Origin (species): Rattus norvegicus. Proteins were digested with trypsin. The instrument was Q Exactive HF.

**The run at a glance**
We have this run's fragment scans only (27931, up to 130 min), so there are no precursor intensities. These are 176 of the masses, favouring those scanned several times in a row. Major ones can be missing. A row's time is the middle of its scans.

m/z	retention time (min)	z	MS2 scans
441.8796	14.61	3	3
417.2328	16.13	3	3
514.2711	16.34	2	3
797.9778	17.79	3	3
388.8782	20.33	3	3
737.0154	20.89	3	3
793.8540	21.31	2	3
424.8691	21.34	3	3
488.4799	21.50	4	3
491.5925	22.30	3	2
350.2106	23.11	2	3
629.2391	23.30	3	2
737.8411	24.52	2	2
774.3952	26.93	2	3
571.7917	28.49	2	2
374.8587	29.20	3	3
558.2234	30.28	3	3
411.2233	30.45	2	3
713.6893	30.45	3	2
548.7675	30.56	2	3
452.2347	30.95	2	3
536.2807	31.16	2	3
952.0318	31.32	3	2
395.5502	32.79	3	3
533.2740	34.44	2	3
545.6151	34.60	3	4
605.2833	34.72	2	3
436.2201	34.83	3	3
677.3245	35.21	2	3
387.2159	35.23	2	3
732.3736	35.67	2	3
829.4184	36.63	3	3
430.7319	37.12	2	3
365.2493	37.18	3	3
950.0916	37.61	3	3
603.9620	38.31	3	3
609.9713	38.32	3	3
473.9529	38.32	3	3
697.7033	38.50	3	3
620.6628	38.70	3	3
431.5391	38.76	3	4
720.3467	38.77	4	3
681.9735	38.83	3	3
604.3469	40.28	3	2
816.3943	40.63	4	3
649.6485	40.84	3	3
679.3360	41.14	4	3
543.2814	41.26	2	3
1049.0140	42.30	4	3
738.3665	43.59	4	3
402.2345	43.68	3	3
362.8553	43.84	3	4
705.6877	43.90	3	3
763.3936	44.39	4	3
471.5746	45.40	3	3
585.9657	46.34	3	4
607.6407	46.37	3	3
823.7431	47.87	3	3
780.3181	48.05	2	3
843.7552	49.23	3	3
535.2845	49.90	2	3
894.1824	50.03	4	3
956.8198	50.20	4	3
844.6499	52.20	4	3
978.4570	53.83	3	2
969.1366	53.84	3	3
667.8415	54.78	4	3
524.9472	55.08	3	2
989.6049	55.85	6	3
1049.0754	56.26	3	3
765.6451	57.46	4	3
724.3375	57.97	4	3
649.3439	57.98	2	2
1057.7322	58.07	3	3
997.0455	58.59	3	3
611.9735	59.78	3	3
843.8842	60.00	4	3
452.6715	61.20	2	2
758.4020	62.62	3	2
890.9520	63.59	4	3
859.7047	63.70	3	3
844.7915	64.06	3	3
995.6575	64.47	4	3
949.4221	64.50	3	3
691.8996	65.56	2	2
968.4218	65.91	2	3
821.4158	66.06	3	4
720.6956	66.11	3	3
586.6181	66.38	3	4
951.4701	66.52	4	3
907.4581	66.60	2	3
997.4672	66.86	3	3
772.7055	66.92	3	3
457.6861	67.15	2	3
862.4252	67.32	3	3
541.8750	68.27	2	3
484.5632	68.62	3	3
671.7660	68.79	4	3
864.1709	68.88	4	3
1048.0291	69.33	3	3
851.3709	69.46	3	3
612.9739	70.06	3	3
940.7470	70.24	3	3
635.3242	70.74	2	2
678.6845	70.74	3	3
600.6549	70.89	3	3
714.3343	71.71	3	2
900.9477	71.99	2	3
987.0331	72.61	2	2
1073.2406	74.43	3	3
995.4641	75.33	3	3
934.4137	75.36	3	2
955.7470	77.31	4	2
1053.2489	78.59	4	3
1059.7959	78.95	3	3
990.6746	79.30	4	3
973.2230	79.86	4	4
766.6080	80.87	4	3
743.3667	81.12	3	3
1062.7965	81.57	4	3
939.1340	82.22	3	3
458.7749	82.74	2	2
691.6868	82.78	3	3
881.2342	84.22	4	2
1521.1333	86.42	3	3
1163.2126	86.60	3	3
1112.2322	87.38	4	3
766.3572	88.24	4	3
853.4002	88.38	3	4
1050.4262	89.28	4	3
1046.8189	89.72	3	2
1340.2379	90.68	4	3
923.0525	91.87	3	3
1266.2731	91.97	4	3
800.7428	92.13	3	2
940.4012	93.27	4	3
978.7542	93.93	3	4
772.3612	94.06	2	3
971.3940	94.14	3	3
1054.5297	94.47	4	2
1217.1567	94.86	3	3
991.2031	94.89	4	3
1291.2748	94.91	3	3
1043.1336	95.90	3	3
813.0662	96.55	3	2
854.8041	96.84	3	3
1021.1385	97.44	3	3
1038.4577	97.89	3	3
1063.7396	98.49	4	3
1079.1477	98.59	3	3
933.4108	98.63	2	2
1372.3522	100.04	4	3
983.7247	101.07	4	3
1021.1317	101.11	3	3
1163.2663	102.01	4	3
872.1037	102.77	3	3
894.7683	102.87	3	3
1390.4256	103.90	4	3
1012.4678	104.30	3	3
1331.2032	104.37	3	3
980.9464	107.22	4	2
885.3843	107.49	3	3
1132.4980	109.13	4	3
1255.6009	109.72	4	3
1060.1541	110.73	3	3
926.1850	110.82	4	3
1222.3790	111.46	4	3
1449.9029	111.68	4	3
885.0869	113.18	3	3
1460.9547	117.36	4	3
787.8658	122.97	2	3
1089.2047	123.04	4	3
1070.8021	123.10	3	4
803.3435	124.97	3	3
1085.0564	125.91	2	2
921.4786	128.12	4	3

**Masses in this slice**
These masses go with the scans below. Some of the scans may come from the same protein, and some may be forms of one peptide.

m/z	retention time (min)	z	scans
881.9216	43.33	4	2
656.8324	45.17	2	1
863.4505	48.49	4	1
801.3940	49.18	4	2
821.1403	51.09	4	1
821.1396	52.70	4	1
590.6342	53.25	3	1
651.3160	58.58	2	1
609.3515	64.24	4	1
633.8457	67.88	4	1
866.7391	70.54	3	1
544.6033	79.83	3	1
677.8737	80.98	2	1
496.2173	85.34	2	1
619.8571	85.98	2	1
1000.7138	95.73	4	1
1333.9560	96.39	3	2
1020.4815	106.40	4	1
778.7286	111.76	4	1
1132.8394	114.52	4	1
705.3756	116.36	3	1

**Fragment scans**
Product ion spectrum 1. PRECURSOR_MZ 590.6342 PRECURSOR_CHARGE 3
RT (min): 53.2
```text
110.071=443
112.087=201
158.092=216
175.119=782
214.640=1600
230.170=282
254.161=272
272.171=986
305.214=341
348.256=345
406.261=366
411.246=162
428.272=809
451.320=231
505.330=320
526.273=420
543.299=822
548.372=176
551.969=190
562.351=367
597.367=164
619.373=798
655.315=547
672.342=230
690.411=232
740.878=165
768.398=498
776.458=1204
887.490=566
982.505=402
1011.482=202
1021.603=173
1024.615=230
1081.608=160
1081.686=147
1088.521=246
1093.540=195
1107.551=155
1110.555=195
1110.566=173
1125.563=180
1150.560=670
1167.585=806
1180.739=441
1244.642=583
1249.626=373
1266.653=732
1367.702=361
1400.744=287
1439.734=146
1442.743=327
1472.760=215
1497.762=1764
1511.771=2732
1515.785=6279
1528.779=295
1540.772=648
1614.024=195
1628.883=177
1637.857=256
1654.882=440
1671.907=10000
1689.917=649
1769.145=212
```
Peak assignments:
175.119	y1 +R
272.171	y2 +P
428.272	y3 +R
214.640	y3^2+
543.299	y4 +D
672.342	y5 +E
406.261	b1 +[+304.2071]-T
505.330	b2 +V
562.351	b3 +G
619.373	b4 +G
690.411	b5 +A
158.092	y1-17
254.161	y2-18
411.246	y3-17
526.273	y4-17
655.315	y5-17
768.398	y6-17
982.505	y8-98
1110.566	y10-98
1167.585	y11-98
1266.653	y12-98
887.490	b7-98
1244.642	b10-98
1400.744	b11-98
112.087	imm R-17
305.214	cleaved tag
Potential peptides:
#1 [+304.2071]-TVGGAS[+79.9663]QLEDRPR [99%]

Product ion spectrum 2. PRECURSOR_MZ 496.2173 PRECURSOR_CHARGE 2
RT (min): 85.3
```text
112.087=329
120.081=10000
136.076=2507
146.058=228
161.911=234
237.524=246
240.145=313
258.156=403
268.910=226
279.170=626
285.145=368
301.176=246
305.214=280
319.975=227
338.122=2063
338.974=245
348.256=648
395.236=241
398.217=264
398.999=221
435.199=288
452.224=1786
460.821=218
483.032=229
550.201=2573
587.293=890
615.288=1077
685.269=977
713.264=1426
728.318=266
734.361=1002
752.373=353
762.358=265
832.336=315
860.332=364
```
Peak assignments: nothing assigned
Potential peptides: no confident match

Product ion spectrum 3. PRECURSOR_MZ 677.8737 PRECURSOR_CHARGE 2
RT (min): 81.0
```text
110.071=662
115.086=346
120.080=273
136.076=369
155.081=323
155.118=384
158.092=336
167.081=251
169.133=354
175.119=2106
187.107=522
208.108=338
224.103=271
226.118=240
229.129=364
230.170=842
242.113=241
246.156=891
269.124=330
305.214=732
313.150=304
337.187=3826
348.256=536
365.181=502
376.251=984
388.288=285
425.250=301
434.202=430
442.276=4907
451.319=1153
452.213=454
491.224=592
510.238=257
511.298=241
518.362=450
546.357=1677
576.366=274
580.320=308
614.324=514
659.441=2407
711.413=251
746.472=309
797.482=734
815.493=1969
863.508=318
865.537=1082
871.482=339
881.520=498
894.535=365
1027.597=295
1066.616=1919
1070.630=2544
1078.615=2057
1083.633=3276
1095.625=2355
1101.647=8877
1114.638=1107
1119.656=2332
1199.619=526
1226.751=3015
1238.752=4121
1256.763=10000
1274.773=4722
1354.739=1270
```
Peak assignments:
175.119	y1 +R
246.156	y2 +A
442.276	y4 +PV
376.251	b1 +[+304.2071]-A
546.357	b3 +GL
659.441	b4 +L
746.472	b5 +S
158.092	y1-17
229.129	y2-17
425.250	y4-17
511.298	y5-98
711.413	y7-98
881.520	y9-98
815.493	b6-98
348.256	a1
518.362	a3
1354.739	precursor
305.214	cleaved tag
Potential peptides:
#1 [+304.2071]-AGLLSS[+79.9663]PVAR [99%]

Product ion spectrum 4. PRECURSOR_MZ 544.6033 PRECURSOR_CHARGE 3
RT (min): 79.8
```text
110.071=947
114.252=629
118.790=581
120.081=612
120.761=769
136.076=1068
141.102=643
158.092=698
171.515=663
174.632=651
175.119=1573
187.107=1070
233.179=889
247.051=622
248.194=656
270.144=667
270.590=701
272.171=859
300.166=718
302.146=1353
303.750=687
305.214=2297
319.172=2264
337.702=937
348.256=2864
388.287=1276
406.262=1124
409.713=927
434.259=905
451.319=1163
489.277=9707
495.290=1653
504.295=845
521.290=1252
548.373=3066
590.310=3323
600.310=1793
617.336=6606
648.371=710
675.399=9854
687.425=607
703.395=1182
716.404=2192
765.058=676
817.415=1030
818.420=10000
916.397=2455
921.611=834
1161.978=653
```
Peak assignments:
175.119	y1 +R
319.172	y3 +GS
489.277	y5 +GL
617.336	y6 +Q
716.404	y7 +V
406.262	b1 +[+304.2071]-T
521.290	b2 +D
916.397	b5 +S[+79.9663]LD
158.092	y1-17
302.146	y3-17
600.310	y6-17
300.166	y6-18^2+
590.310	b3-98
703.395	b4-98
818.420	b5-98
305.214	cleaved tag
Potential peptides:
#1 [+304.2071]-TDS[+79.9663]LDVQGLGSR [99%]

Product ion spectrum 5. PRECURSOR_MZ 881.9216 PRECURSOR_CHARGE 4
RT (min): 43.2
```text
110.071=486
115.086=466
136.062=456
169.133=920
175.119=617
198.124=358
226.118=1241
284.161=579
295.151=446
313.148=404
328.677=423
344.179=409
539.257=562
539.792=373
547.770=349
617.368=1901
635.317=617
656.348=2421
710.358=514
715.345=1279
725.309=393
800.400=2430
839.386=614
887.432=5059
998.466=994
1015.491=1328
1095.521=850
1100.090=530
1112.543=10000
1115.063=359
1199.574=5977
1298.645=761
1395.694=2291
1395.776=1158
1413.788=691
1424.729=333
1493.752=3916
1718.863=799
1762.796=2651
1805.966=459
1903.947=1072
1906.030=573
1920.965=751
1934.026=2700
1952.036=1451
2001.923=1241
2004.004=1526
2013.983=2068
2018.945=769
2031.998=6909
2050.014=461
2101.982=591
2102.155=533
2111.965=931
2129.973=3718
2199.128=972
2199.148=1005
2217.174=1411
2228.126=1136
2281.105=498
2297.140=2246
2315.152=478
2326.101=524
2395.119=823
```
Peak assignments:
175.119	y1 +R
656.348	y5
328.677	y5^2+
800.400	y7 +GS
887.432	y8 +S
1015.491	y9 +Q
1112.543	y10 +P
1199.574	y11 +S
1298.645	y12 +V
1395.694	y13 +P
715.345	b3 +[+304.2071]-SRS[+79.9663]
1424.729	b9
2001.923	b14
2129.973	b15 +Q
2326.101	b17 +PV
998.466	y9-17
1095.521	y10-17
547.770	y10-18^2+
617.368	b3-98
1493.752	b10-98
1718.863	b12-98
1903.947	b14-98
2031.998	b15-98
2111.965	b15-18
2228.126	b17-98
2315.152	b18-98
2395.119	b18-18
2101.982	a15
198.124	internal PQ-28
226.118	internal PQ
284.161	internal PVS
313.148	internal PSQ
539.257	internal PQGQQ
Potential peptides:
#1 [+304.2071]-SRS[+79.9663]PSQQRLS[+79.9663]PQGQQPVSPQSGSPQQQR [65%]
#2 [+304.2071]-S[+79.9663]RSPSQQRLS[+79.9663]PQGQQPVSPQSGSPQQQR [30%]

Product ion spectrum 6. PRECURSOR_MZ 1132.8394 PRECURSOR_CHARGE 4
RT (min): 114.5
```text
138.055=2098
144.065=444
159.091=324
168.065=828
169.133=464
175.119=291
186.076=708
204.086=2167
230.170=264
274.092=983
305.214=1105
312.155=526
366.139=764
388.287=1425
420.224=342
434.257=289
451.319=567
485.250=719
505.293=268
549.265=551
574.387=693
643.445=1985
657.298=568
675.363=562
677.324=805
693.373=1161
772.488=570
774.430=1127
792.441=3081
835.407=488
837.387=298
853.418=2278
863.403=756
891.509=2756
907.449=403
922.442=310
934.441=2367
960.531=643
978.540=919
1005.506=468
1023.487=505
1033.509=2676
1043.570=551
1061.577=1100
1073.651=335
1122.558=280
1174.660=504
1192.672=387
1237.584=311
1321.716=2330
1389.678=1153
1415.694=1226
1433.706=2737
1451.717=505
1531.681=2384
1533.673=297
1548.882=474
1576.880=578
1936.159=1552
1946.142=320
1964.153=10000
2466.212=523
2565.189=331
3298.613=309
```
Peak assignments:
175.119	y1 +R
485.250	y3 +FY
657.298	y5 +GD
853.418	y7 +PV
1531.681	y13
434.257	b1 +[+304.2071]-E
505.293	b2 +A
693.373	b4 +ST
792.441	b5 +V
891.509	b6 +V
978.540	b7 +S
1192.672	b9 +TL
1321.716	b10 +E
1964.153	b13 +PLK[+304.2071]
835.407	y7-18
922.442	y8-98
1023.487	y9-98
1122.558	y10-98
1237.584	y11-98
1433.706	y13-98
2466.212	y22-98
675.363	b4-18
774.430	b5-18
960.531	b7-18
1061.577	b8-18
1174.660	b9-18
1946.142	b13-18
1936.159	a13
312.155	internal PVD
420.224	internal PPPQ
549.265	internal PPPQE
643.445	internal PLK[+304.2071]
677.324	internal PPPQEQ
772.488	internal EPLK[+304.2071]
159.091	imm W
305.214	cleaved tag
Potential peptides:
#1 [+304.2071]-EASTVVSTLEPLK[+304.2071]PPPQEQWAVPVDVTS[+79.9663]PVGDFYR via the M+1 peak [95%]

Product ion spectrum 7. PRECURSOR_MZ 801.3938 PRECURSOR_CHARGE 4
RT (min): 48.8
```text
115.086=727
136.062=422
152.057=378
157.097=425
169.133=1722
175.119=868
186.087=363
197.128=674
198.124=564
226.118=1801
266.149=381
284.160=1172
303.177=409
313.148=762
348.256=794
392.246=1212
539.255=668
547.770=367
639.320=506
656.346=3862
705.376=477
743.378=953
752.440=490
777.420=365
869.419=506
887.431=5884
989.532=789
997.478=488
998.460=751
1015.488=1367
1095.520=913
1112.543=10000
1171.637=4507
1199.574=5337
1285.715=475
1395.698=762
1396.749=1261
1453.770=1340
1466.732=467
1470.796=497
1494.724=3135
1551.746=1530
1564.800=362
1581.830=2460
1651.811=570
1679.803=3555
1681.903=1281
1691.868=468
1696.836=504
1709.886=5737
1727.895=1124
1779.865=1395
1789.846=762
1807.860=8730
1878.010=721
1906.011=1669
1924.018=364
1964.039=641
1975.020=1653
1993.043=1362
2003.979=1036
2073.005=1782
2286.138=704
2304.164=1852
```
Peak assignments:
175.119	y1 +R
303.177	y2 +Q
656.346	y5 +PQQ
743.378	y6 +S
887.431	y8 +SG
1015.488	y9 +Q
1112.543	y10 +P
1199.574	y11 +S
1395.698	y13 +PV
1651.811	y15 +QQ
392.246	b1 +[+304.2071]-S
1494.724	b10
1551.746	b11 +G
1679.803	b12 +Q
1807.860	b13 +Q
2003.979	b15 +PV
639.320	y5-17
869.419	y8-18
997.478	y9-18
998.460	y9-17
1095.520	y10-17
547.770	y10-18^2+
1171.637	b8-98
1396.749	b10-98
1453.770	b11-98
1581.830	b12-98
1709.886	b13-98
1789.846	b13-18
1906.011	b15-98
1993.043	b16-98
2073.005	b16-18
1466.732	a10
1779.865	a13
169.133	internal PV-28
186.087	internal QG
197.128	internal PV
198.124	internal PQ-28
226.118	internal PQ
266.149	internal PVS-18
284.160	internal PVS
313.148	internal SPQ
539.255	internal PQGQQ
Potential peptides:
#1 [+304.2071]-SPS[+79.9663]Q[+0.9840]QRLSPQGQQPVSPQSGSPQQQR [50%]
#2 [+304.2071]-SPS[+79.9663]QQ[+0.9840]RLSPQGQQPVSPQSGSPQQQR [40%]

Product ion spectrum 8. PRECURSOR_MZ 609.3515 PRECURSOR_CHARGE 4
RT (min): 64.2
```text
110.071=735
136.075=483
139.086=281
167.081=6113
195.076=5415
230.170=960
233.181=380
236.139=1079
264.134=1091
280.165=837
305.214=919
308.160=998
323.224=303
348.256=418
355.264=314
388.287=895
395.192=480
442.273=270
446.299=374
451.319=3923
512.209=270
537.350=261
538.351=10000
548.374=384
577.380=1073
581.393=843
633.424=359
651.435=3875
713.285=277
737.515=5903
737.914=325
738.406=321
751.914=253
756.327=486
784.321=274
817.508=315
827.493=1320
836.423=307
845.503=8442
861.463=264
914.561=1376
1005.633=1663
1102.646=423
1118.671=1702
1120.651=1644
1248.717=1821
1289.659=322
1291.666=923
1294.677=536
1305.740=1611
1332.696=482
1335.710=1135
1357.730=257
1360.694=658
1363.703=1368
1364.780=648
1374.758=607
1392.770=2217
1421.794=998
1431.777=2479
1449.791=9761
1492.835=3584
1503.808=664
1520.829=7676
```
Peak assignments:
451.319	y1 +K[+304.2071]
538.351	y2 +S
651.435	y3 +L
817.508	y5 +S[-18.0106]P
914.561	y6 +P
737.515	b1 +[+304.2071]-K[+304.2071]
446.299	b3^2+ +PG
1005.633	b4 +N
1248.717	b6 +NE
1305.740	b7 +G
1392.770	b8 +S
1449.791	b9 +G
1520.829	b10 +A
633.424	y3-18
1102.646	b5-17
1374.758	b8-18
1431.777	b9-18
1503.808	b10-17
751.914	b10-18^2+
1364.780	a8
1421.794	a9
1492.835	a10
139.086	internal PS[-18.0106]-28
167.081	internal PS[-18.0106]
264.134	internal PS[-18.0106]P
280.165	internal S[-18.0106]PL
512.209	internal PGNNE
305.214	cleaved tag
Potential peptides:
#1 [+304.2071]-K[+304.2071]PGNNEGSGAPS[-18.0106]PLSK[+304.2071] [85%]
#2 other [15%]

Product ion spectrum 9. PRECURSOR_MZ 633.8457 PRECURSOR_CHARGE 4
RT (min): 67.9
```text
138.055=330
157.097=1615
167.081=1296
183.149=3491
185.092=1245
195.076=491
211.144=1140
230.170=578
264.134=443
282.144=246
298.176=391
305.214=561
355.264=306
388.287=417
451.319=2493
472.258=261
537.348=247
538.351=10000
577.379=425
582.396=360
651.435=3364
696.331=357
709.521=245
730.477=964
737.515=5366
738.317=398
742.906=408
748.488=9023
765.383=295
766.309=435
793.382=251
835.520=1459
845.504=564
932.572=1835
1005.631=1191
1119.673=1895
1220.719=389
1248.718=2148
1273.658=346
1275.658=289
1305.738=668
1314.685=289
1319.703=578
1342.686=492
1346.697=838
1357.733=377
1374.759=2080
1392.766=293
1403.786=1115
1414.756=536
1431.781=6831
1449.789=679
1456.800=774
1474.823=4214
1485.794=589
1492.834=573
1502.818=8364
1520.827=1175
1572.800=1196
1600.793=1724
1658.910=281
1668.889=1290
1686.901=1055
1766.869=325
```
Relative to scan 8, the neutral mass is about 97.98 Da heavier. The peaks in common include that scan's b1, b4, b6, b7, y1, y2 and y3.
Peak assignments:
451.319	y1 +K[+304.2071]
538.351	y2 +S
651.435	y3 +L
748.488	y4 +P
835.520	y5 +S
932.572	y6 +P
737.515	b1 +[+304.2071]-K[+304.2071]
1005.631	b4 +PGN
1119.673	b5 +N
1248.718	b6 +E
1305.738	b7 +G
765.383	b9^2+ +S[+79.9663]G
1600.793	b10 +A
730.477	y4-18
1374.759	b8-98
1431.781	b9-98
1502.818	b10-98
1686.901	b12-98
1766.869	b12-18
709.521	a1
1220.719	a6
1572.800	a10
157.097	internal PS-28
167.081	internal PS-18
183.149	internal PL-28
185.092	internal PS
211.144	internal PL
264.134	internal PSP-18
282.144	internal PSP
298.176	internal SPL
305.214	cleaved tag
Potential peptides:
#1 [+304.2071]-K[+304.2071]PGNNEGS[+79.9663]GAPSPLSK[+304.2071] [99%]

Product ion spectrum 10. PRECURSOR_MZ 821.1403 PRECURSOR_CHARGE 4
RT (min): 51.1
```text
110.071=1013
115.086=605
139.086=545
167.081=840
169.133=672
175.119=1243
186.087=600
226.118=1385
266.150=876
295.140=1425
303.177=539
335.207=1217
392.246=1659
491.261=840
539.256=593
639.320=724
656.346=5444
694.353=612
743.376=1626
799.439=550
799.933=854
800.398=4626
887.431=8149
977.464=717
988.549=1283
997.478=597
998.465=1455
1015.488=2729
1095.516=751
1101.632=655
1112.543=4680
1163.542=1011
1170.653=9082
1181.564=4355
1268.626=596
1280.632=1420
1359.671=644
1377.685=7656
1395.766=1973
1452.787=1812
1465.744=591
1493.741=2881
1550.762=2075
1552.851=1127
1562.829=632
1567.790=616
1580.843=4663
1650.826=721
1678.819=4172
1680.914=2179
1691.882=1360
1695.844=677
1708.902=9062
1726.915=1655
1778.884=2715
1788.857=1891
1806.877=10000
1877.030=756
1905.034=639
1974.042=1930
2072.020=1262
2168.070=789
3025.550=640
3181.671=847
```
Peak assignments:
175.119	y1 +R
303.177	y2 +Q
656.346	y5 +PQQ
743.376	y6 +S
800.398	y7 +G
887.431	y8 +S
1015.488	y9 +Q
1112.543	y10 +P
392.246	b1 +[+304.2071]-S
988.549	b6
1101.632	b7 +L
1268.626	b8 +S[+79.9663]
1493.741	b10 +PQ
1550.762	b11 +G
1678.819	b12 +Q
1806.877	b13 +Q
639.320	y5-17
997.478	y9-18
998.465	y9-17
1095.516	y10-17
1181.564	y11-98
1280.632	y12-98
1377.685	y13-98
1170.653	b8-98
1395.766	b10-98
1452.787	b11-98
1580.843	b12-98
1708.902	b13-98
1788.857	b13-18
1905.034	b15-98
2072.020	b16-98
1465.744	a10
1650.826	a12
1778.884	a13
186.087	internal QG
226.118	internal PQ
539.256	internal PQGQQ
Potential peptides:
#1 [+304.2071]-SPSQQRLS[+79.9663]PQGQQPVS[+79.9663]PQSGSPQQQR [98%]

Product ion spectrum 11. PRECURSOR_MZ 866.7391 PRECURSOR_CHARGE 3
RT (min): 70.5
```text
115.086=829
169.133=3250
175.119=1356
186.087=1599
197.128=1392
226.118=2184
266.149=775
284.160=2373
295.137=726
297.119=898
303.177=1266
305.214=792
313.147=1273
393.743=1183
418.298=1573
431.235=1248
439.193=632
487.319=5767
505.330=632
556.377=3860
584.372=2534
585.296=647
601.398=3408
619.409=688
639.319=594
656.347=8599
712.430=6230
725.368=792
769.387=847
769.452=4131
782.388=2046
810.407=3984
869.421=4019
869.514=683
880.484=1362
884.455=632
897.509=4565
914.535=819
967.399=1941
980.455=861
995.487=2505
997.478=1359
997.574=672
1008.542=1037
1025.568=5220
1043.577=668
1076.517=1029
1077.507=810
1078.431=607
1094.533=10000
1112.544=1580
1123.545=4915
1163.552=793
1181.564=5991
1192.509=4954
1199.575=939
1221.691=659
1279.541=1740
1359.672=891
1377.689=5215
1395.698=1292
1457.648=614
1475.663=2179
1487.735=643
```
Relative to scan 10, this peptide measures about 683.34 Da lighter. The peaks in common include that scan's y1, y2 and y5. Moved by the same mass: scan 10's b7 to 418.298 (b1 here), b8 to 585.296 (b2 here), b10 to 810.407 (b4 here), b12 to 995.487 (b6 here), b13 to 1123.545 (b7 here).
Peak assignments:
175.119	y1 +R
303.177	y2 +Q
431.235	y3 +Q
656.347	y5 +PQ
967.399	y8 +SGS[+79.9663]
1192.509	y10 +PQ
1279.541	y11 +S
1475.663	y13 +PV
418.298	b1 +[+304.2071]-L
585.296	b2 +S[+79.9663]
810.407	b4 +PQ
995.487	b6 +GQ
1123.545	b7 +Q
639.319	y5-17
725.368	y6-98
782.388	y7-98
869.421	y8-98
997.478	y9-98
1078.431	y9-17
1094.533	y10-98
1181.564	y11-98
1377.689	y13-98
1457.648	y13-18
487.319	b2-98
584.372	b3-98
712.430	b4-98
769.452	b5-98
897.509	b6-98
1025.568	b7-98
1221.691	b9-98
169.133	internal PV-28
186.087	internal QG
197.128	internal PV
226.118	internal PQ
266.149	internal PVS-18
284.160	internal PVS
305.214	cleaved tag
Potential peptides:
#1 [+304.2071]-LS[+79.9663]PQGQQPVSPQSGS[+79.9663]PQQQR [99%]

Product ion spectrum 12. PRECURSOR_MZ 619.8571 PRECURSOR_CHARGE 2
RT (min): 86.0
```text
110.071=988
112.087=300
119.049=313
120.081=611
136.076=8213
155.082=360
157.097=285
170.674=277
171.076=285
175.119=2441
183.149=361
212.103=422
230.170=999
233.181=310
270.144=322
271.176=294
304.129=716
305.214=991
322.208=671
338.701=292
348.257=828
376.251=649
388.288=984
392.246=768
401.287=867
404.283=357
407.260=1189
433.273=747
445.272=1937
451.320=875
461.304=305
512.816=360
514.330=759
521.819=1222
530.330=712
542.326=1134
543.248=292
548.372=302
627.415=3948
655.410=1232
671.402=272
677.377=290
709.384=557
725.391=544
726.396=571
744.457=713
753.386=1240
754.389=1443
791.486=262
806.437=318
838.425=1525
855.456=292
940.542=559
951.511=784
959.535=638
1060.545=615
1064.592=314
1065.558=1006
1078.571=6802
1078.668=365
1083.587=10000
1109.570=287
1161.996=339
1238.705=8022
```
Peak assignments:
175.119	y1 +R
401.287	y3 +LL
530.330	y4 +E
806.437	y6 +FE
433.273	b1 +[+304.2071]-Q
709.384	b3 +FE
838.425	b4 +E
951.511	b5 +L
1064.592	b6 +L
271.176	y2-17
1238.705	precursor
112.087	imm R-17
120.081	imm F
305.214	cleaved tag
Potential peptides:
#1 [+304.2071]-QFEELLR [90%]

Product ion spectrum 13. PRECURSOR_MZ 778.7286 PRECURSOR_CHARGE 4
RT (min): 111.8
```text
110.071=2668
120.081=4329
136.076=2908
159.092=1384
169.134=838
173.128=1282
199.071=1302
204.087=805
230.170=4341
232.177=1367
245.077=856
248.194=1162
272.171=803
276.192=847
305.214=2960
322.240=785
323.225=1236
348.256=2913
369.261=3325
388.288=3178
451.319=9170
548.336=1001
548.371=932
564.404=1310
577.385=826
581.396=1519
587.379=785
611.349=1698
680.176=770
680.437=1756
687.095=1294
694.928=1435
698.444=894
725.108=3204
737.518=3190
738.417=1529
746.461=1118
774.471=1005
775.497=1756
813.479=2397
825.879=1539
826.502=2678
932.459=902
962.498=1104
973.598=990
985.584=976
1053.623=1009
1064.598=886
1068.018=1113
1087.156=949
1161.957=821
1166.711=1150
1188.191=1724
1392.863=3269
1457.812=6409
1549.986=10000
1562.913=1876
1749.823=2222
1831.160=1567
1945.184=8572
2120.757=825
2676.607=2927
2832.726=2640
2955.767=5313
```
Peak assignments:
826.502	y4
1053.623	y6 +NI
1166.711	y7 +L
1562.913	y11
1188.191	y16^2+
737.518	b1 +[+304.2071]-K[+304.2071]
369.261	b1^2+
1549.986	b6
775.497	b6^2+
587.379	b8^3+ +PL
1831.160	b9 +A
973.598	b10^2+ +D
687.095	b11^3+ +L
1087.156	b12^2+ +N
725.108	b12^3+
774.471	precursor-17^4+
813.479	internal PPAK[+304.2071]D
120.081	imm F
305.214	cleaved tag
Potential peptides:
#1 [+304.2071]-K[+304.2071]PPAK[+304.2071]DPLADLNIK[+304.2071]DFL [99%]

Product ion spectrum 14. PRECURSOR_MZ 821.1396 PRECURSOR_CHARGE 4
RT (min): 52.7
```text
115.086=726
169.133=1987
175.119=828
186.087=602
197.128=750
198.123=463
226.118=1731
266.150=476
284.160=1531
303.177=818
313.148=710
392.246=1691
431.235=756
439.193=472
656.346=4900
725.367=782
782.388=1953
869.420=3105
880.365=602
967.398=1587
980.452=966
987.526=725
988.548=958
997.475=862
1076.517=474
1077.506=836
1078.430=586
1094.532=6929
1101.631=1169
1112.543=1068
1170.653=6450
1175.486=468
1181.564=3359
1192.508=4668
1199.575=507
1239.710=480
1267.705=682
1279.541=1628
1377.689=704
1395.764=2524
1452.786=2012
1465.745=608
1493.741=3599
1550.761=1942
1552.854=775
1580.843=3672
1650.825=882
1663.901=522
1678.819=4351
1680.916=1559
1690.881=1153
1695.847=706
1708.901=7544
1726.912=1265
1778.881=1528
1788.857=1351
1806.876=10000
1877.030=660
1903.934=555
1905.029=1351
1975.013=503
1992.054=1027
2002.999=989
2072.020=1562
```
The same precursor as scan 10, but 2 min later. A modification may sit on another residue here, which would move the fragments between the two sites. Shared peaks include that scan's b7, b10, b11, b12, b13, y1, y2 and y5.
Peak assignments:
175.119	y1 +R
303.177	y2 +Q
431.235	y3 +Q
656.346	y5 +PQ
880.365	y7 +GS[+79.9663]
967.398	y8 +S
1192.508	y10 +PQ
1279.541	y11 +S
392.246	b1 +[+304.2071]-S
988.548	b6
1101.631	b7 +L
1493.741	b10 +S[+79.9663]PQ
1550.761	b11 +G
1678.819	b12 +Q
1806.876	b13 +Q
1903.934	b14 +P
2002.999	b15 +V
725.367	y6-98
782.388	y7-98
869.420	y8-98
997.475	y9-98
1078.430	y9-17
1094.532	y10-98
1175.486	y10-17
1181.564	y11-98
1377.689	y13-98
1170.653	b8-98
1267.705	b9-98
1395.764	b10-98
1452.786	b11-98
1580.843	b12-98
1708.901	b13-98
1788.857	b13-18
1905.029	b15-98
1992.054	b16-98
2072.020	b16-18
1465.745	a10
1650.825	a12
1778.881	a13
1975.013	a15
169.133	internal PV-28
186.087	internal QG
197.128	internal PV
198.123	internal PQ-28
226.118	internal PQ
266.150	internal PVS-18
284.160	internal PVS
313.148	internal PSQ
Potential peptides:
#1 [+304.2071]-SPSQQRLS[+79.9663]PQGQQPVSPQSGS[+79.9663]PQQQR [98%]

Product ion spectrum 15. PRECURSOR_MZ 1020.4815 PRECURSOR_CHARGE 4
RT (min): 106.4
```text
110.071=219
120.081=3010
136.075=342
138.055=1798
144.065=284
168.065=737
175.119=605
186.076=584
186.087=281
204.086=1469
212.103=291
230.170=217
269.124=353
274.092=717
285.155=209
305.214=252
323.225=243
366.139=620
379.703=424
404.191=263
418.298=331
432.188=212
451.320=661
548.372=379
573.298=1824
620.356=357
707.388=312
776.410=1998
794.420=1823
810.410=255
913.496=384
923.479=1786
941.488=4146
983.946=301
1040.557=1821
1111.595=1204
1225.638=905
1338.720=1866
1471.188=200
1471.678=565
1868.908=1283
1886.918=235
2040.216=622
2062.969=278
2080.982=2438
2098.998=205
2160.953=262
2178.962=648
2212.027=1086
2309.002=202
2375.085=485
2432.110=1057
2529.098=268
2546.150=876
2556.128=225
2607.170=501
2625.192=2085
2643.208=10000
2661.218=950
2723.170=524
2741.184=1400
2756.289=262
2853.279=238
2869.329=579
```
Peak assignments:
175.119	y1 +R
573.298	y5
983.946	y18^2+
2178.962	y20 +PD
2741.184	y25
418.298	b1 +[+304.2071]-L
620.356	b3 +SD
707.388	b4 +S
794.420	b5 +S
941.488	b6 +F
1040.557	b7 +V
1111.595	b8 +A
1225.638	b9 +N
1338.720	b10 +L
810.410	y8-98
1868.908	y18-98
2080.982	y20-98
2160.953	y20-18
2212.027	y21-98
2375.085	y22-98
2432.110	y23-98
2546.150	y24-98
2643.208	y25-98
2723.170	y25-18
2756.289	y26-98
1471.188	y28-98^2+
776.410	b5-18
923.479	b6-18
913.496	a6
186.087	internal AN
212.103	internal PN
269.124	internal PNG
285.155	internal VAN
432.188	internal PNGY
120.081	imm F
136.075	imm Y
305.214	cleaved tag
1471.678	y28-98^2+ isotope
Potential peptides:
#1 [+304.2071]-LSDSSFVANLPNGYMPDLQRPESSSSSPAS[+79.9663]PATER [70%]
#2 [+304.2071]-LSDSSFVANLPNGYMPDLQRPESSSSS[+79.9663]PASPATER [15%]
#3 other [15%]

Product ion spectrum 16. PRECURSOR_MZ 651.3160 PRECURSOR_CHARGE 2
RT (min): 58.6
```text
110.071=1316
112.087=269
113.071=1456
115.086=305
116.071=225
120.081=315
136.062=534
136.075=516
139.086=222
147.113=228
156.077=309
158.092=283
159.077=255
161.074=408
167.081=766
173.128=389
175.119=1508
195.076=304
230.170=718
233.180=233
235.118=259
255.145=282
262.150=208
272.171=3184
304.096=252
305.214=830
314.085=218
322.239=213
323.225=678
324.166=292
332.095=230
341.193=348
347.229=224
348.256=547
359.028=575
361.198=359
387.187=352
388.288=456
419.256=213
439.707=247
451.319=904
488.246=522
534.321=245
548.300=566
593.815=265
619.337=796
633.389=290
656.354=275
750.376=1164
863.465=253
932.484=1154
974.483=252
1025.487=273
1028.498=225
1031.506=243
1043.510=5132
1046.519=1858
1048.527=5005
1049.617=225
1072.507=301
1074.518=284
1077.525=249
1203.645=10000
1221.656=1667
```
Peak assignments:
175.119	y1 +R
272.171	y2 +P
419.256	b1 +[+304.2071]-N
548.300	b2 +E
619.337	b3 +A
750.376	b4 +M
863.465	b5 +L
158.092	y1-17
255.145	y2-17
341.193	y3-98
656.354	y6-98
932.484	b6-98
112.087	imm R-17
305.214	cleaved tag
Potential peptides:
#1 [+304.2071]-NEAMLS[+79.9663]PR [99%]

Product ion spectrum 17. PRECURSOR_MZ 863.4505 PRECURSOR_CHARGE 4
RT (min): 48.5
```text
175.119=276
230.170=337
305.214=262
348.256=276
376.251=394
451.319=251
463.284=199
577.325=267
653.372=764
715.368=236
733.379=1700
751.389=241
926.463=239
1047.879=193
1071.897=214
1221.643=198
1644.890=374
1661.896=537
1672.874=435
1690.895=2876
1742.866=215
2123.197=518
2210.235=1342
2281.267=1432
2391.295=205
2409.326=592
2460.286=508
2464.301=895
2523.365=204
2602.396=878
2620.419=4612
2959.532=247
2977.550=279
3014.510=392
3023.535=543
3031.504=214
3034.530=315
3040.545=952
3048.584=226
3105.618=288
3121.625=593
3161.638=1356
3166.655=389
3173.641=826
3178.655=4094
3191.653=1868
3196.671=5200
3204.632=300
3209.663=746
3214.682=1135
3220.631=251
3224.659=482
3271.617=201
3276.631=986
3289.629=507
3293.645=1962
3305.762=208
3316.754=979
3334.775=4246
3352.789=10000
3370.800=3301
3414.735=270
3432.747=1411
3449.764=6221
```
Peak assignments:
175.119	y1 +R
653.372	y6
1221.643	y11
1690.895	y16
2123.197	y17 +K[+304.2071]
2210.235	y18 +S
2281.267	y19 +A
2409.326	y20 +Q
2523.365	y21 +N
2620.419	y22 +P
376.251	b1 +[+304.2071]-A
463.284	b2 +S
577.325	b4 +GG
3276.631	b27
1672.874	y16-18
2391.295	y20-18
2602.396	y22-18
2977.550	y27-98
733.379	b6-98
1742.866	b12-18
3178.655	b27-98
348.256	a1
305.214	cleaved tag
Potential peptides:
#1 [+304.2071]-ASGGSS[+79.9663]PNQASK[+304.2071]PTASLSSHTRPPVQGR [80%]
#2 [+304.2071]-ASGGS[+79.9663]SPNQASK[+304.2071]PTASLSSHTRPPVQGR [20%]

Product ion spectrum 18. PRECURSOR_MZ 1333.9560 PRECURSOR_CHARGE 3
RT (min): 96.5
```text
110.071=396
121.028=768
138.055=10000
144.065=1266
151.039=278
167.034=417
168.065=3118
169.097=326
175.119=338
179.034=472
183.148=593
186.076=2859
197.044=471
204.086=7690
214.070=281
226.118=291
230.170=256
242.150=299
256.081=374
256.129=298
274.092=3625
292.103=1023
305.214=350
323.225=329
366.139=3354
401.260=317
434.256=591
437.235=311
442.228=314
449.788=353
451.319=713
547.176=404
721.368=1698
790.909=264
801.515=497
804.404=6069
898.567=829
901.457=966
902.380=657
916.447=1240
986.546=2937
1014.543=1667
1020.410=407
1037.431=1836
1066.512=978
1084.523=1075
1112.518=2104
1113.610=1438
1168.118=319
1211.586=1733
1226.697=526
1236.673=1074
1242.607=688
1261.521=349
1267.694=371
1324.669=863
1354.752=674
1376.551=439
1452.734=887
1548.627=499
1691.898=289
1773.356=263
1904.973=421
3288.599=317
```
Peak assignments:
1037.431	y9
1261.521	y11 +SH
1376.551	y12 +D
1548.627	y14 +TA
434.256	b1 +[+304.2071]-E
721.368	b4 +ATD
902.380	b5 +T[+79.9663]
1112.518	b7 +PI
1211.586	b8 +V
1324.669	b9 +I
1452.734	b10 +Q
1020.410	y9-17
804.404	b5-98
901.457	b6-98
1014.543	b7-98
1113.610	b8-98
1226.697	b9-98
1354.752	b10-98
1084.523	a7
256.129	internal PAS
110.071	imm H
305.214	cleaved tag
Potential peptides:
#1 [+304.2071]-EATDT[+79.9663]PIVIQPASATETTQLTADSHPSYHTDGFN [90%]

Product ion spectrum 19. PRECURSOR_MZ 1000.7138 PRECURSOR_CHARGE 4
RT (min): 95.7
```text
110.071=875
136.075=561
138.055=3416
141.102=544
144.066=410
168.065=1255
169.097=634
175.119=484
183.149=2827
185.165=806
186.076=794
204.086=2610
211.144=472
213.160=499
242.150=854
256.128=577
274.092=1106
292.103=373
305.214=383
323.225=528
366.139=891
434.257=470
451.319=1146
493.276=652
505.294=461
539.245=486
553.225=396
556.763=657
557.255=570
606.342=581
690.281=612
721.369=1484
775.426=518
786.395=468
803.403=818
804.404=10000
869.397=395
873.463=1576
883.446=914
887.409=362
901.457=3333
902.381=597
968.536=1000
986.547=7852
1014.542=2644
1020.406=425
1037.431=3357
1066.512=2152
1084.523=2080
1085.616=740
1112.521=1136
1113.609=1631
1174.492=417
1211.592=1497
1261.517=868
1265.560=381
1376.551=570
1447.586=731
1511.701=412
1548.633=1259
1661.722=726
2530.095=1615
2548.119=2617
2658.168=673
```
The same neutral mass as scan 18, at another charge. The peaks in common include that scan's b4, b5, b7, b8, y9, y11, y12 and y14.
Peak assignments:
553.225	y5
690.281	y6 +H
1037.431	y9 +PSY
1174.492	y10 +H
1261.517	y11 +S
1376.551	y12 +D
1447.586	y13 +A
1548.633	y14 +T
1661.722	y15 +L
2548.119	y24
434.257	b1 +[+304.2071]-E
505.294	b2 +A
606.342	b3 +T
721.369	b4 +D
902.381	b5 +T[+79.9663]
1112.521	b7 +PI
1211.592	b8 +V
1020.406	y9-17
2530.095	y24-18
1265.560	y24-18^2+
2658.168	y25-18
804.404	b5-98
901.457	b6-98
1014.542	b7-98
1113.609	b8-98
1084.523	a7
141.102	internal PA-28
169.097	internal PA
183.149	internal PI-28
185.165	internal IV-28
211.144	internal PI
213.160	internal IV
242.150	internal IQ
256.128	internal PAS
557.255	internal PASATE
110.071	imm H
136.075	imm Y
305.214	cleaved tag
Potential peptides:
#1 [+304.2071]-EATDT[+79.9663]PIVIQPASATETTQLTADSHPSYHTDGFN [99%]

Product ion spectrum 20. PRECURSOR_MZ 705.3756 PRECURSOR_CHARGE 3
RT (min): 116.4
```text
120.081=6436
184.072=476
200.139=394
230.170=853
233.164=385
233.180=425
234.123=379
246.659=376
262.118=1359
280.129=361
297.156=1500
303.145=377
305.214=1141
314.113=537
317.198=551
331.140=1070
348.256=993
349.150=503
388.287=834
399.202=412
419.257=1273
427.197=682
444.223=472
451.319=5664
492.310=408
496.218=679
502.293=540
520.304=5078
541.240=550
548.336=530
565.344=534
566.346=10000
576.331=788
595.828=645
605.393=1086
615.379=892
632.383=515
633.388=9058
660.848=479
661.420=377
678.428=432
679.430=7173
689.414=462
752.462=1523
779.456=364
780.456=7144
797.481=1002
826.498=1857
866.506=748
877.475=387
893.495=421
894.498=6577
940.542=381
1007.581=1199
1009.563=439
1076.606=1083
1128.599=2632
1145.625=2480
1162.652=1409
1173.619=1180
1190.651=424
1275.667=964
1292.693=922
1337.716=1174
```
Peak assignments:
451.319	y1 +K[+304.2071]
566.346	y2 +D
679.430	y3 +L
826.498	y4 +F
940.542	y5 +N
419.257	b1 +[+304.2071]-N
520.304	b2 +T
633.388	b3 +L
780.456	b4 +F
894.498	b5 +N
1007.581	b6 +L
548.336	y2-18
661.420	y3-18
1009.563	y6-98
502.293	b2-18
615.379	b3-18
877.475	b5-17
1076.606	b7-98
1190.651	b8-98
1337.716	b9-98
492.310	a2
605.393	a3
752.462	a4
866.506	a5
234.123	internal FN-28
262.118	internal FN
120.081	imm F
305.214	cleaved tag
Potential peptides:
#1 [+304.2071]-NTLFNLS[+79.9663]NFLDK[+304.2071] [99%]

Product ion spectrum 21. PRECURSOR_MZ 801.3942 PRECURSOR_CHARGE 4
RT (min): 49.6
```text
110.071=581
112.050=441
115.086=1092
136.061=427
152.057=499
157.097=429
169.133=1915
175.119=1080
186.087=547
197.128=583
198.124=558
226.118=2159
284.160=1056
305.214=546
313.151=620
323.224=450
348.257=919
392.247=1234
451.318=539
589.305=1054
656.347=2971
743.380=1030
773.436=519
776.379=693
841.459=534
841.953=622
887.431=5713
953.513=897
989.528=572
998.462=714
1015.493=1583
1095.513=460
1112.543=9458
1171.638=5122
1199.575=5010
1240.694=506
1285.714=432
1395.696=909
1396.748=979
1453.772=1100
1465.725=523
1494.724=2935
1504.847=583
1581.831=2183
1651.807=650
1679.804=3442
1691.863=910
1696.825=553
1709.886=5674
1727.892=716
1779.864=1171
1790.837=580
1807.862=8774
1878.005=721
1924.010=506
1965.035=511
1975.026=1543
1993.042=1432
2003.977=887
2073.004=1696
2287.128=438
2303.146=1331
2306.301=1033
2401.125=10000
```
Peak assignments:
175.119	y1 +R
656.347	y5
743.380	y6 +S
887.431	y8 +SG
1015.493	y9 +Q
1112.543	y10 +P
1199.575	y11 +S
1395.696	y13 +PV
1651.807	y15 +QQ
392.247	b1 +[+304.2071]-S
1494.724	b10
776.379	b11^2+ +G
1679.804	b12 +Q
1807.862	b13 +Q
2003.977	b15 +PV
998.462	y9-17
1095.513	y10-17
1171.638	b8-98
1396.748	b10-98
1453.772	b11-98
1581.831	b12-98
1709.886	b13-98
1790.837	b13-17
953.513	b15-98^2+
1993.042	b16-98
2073.004	b16-18
1465.725	b25-98^2+
1779.864	a13
169.133	internal PV-28
186.087	internal QG
197.128	internal PV
198.124	internal PQ-28
226.118	internal PQ
284.160	internal PVS
313.151	internal SPQ
305.214	cleaved tag
Potential peptides:
#1 [+304.2071]-SPS[+79.9663]Q[+0.9840]QRLSPQGQQPVSPQSGSPQQQR [50%]
#2 [+304.2071]-SPS[+79.9663]QQ[+0.9840]RLSPQGQQPVSPQSGSPQQQR [40%]

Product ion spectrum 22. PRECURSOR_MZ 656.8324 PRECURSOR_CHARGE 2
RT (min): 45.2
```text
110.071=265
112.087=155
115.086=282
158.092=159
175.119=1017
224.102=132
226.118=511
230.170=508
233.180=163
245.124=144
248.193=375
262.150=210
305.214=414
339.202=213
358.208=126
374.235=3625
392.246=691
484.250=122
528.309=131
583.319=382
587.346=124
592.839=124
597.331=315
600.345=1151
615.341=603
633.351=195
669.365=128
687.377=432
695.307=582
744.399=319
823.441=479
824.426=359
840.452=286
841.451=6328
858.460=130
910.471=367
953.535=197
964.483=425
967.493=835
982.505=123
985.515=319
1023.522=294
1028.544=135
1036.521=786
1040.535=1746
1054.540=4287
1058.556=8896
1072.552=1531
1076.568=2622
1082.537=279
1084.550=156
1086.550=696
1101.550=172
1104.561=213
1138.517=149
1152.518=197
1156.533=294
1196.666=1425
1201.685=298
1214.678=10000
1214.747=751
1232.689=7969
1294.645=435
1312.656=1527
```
Peak assignments:
175.119	y1 +R
262.150	y2 +S
600.345	y5 +PQL
687.377	y6 +S
744.399	y7 +G
841.451	y8 +P
158.092	y1-17
245.124	y2-17
358.208	y3-17
583.319	y5-17
669.365	y6-18
823.441	y8-18
824.426	y8-17
528.309	b3-98
615.341	b4-98
695.307	b4-18
840.452	b6-98
953.535	b7-98
1312.656	precursor
112.087	imm R-17
305.214	cleaved tag
Potential peptides:
#1 [+304.2071]-S[+79.9663]PGSPQLSR [99%]

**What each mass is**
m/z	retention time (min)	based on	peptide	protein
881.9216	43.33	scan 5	[+304.2071]-SRS[+79.9663]PSQQRLS[+79.9663]PQGQQPVSPQSGSPQQQR (site uncertain)	Syn3
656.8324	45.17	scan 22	[+304.2071]-S[+79.9663]PGSPQLSR	Syn3
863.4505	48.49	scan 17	[+304.2071]-ASGGSS[+79.9663]PNQASK[+304.2071]PTASLSSHTRPPVQGR (site uncertain)	Syn3
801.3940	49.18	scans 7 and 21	[+304.2071]-SPS[+79.9663]Q[+0.9840]QRLSPQGQQPVSPQSGSPQQQR (uncertain)	Syn3
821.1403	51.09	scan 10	[+304.2071]-SPSQQRLS[+79.9663]PQGQQPVS[+79.9663]PQSGSPQQQR	Syn3
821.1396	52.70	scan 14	[+304.2071]-SPSQQRLS[+79.9663]PQGQQPVSPQSGS[+79.9663]PQQQR	Syn3
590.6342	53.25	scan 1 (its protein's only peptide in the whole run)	[+304.2071]-TVGGAS[+79.9663]QLEDRPR	Fibcd1 (rests on one peptide)
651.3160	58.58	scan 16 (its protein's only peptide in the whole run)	[+304.2071]-NEAMLS[+79.9663]PR	Rbl2 (rests on one peptide)
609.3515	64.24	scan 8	[+304.2071]-K[+304.2071]PGNNEGSGAPS[-18.0106]PLSK[+304.2071]	Snap91
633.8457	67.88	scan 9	[+304.2071]-K[+304.2071]PGNNEGS[+79.9663]GAPSPLSK[+304.2071]	Snap91
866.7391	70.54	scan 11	[+304.2071]-LS[+79.9663]PQGQQPVSPQSGS[+79.9663]PQQQR	Syn3
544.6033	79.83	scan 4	[+304.2071]-TDS[+79.9663]LDVQGLGSR	Cacna1g
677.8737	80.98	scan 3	[+304.2071]-AGLLSS[+79.9663]PVAR	Cacna1g
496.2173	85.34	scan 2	unlabelled	-
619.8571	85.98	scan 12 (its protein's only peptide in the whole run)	[+304.2071]-QFEELLR	Glrx3 (rests on one peptide)
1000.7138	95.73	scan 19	[+304.2071]-EATDT[+79.9663]PIVIQPASATETTQLTADSHPSYHTDGFN	Dnajc5
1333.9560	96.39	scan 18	[+304.2071]-EATDT[+79.9663]PIVIQPASATETTQLTADSHPSYHTDGFN	Dnajc5
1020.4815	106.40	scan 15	[+304.2071]-LSDSSFVANLPNGYMPDLQRPESSSSSPAS[+79.9663]PATER (site uncertain)	Syn3
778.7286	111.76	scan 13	[+304.2071]-K[+304.2071]PPAK[+304.2071]DPLADLNIK[+304.2071]DFL	Snap91
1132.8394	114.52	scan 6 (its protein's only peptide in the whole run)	[+304.2071]-EASTVVSTLEPLK[+304.2071]PPPQEQWAVPVDVTS[+79.9663]PVGDFYR via the M+1 peak	Skic2 (rests on one peptide)
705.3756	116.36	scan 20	[+304.2071]-NTLFNLS[+79.9663]NFLDK[+304.2071]	Snap91 (or a close relative)

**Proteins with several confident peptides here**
- Scans 3 and 4: 2 peptides of Voltage-dependent T-type calcium channel subunit alpha-1G (Cacna1g, O54898). These scans cover residues 462-471 and 2016-2027 of its 2254 residues.
- Scans 5, 7, 10, 11, 14, 15, 17, 21 and 22: 6 peptides of Synapsin-3 (Syn3, O70441). These scans cover residues 8-42 and 452-516 of its 579 residues.
- Scans 8, 9, 13 and 20: 3 peptides of Clathrin coat assembly protein AP180 (Snap91, Q05140). These scans cover residues 101-112, 289-304 and 899-915 of its 915 residues. 1 of the peptides could also come from a close relative.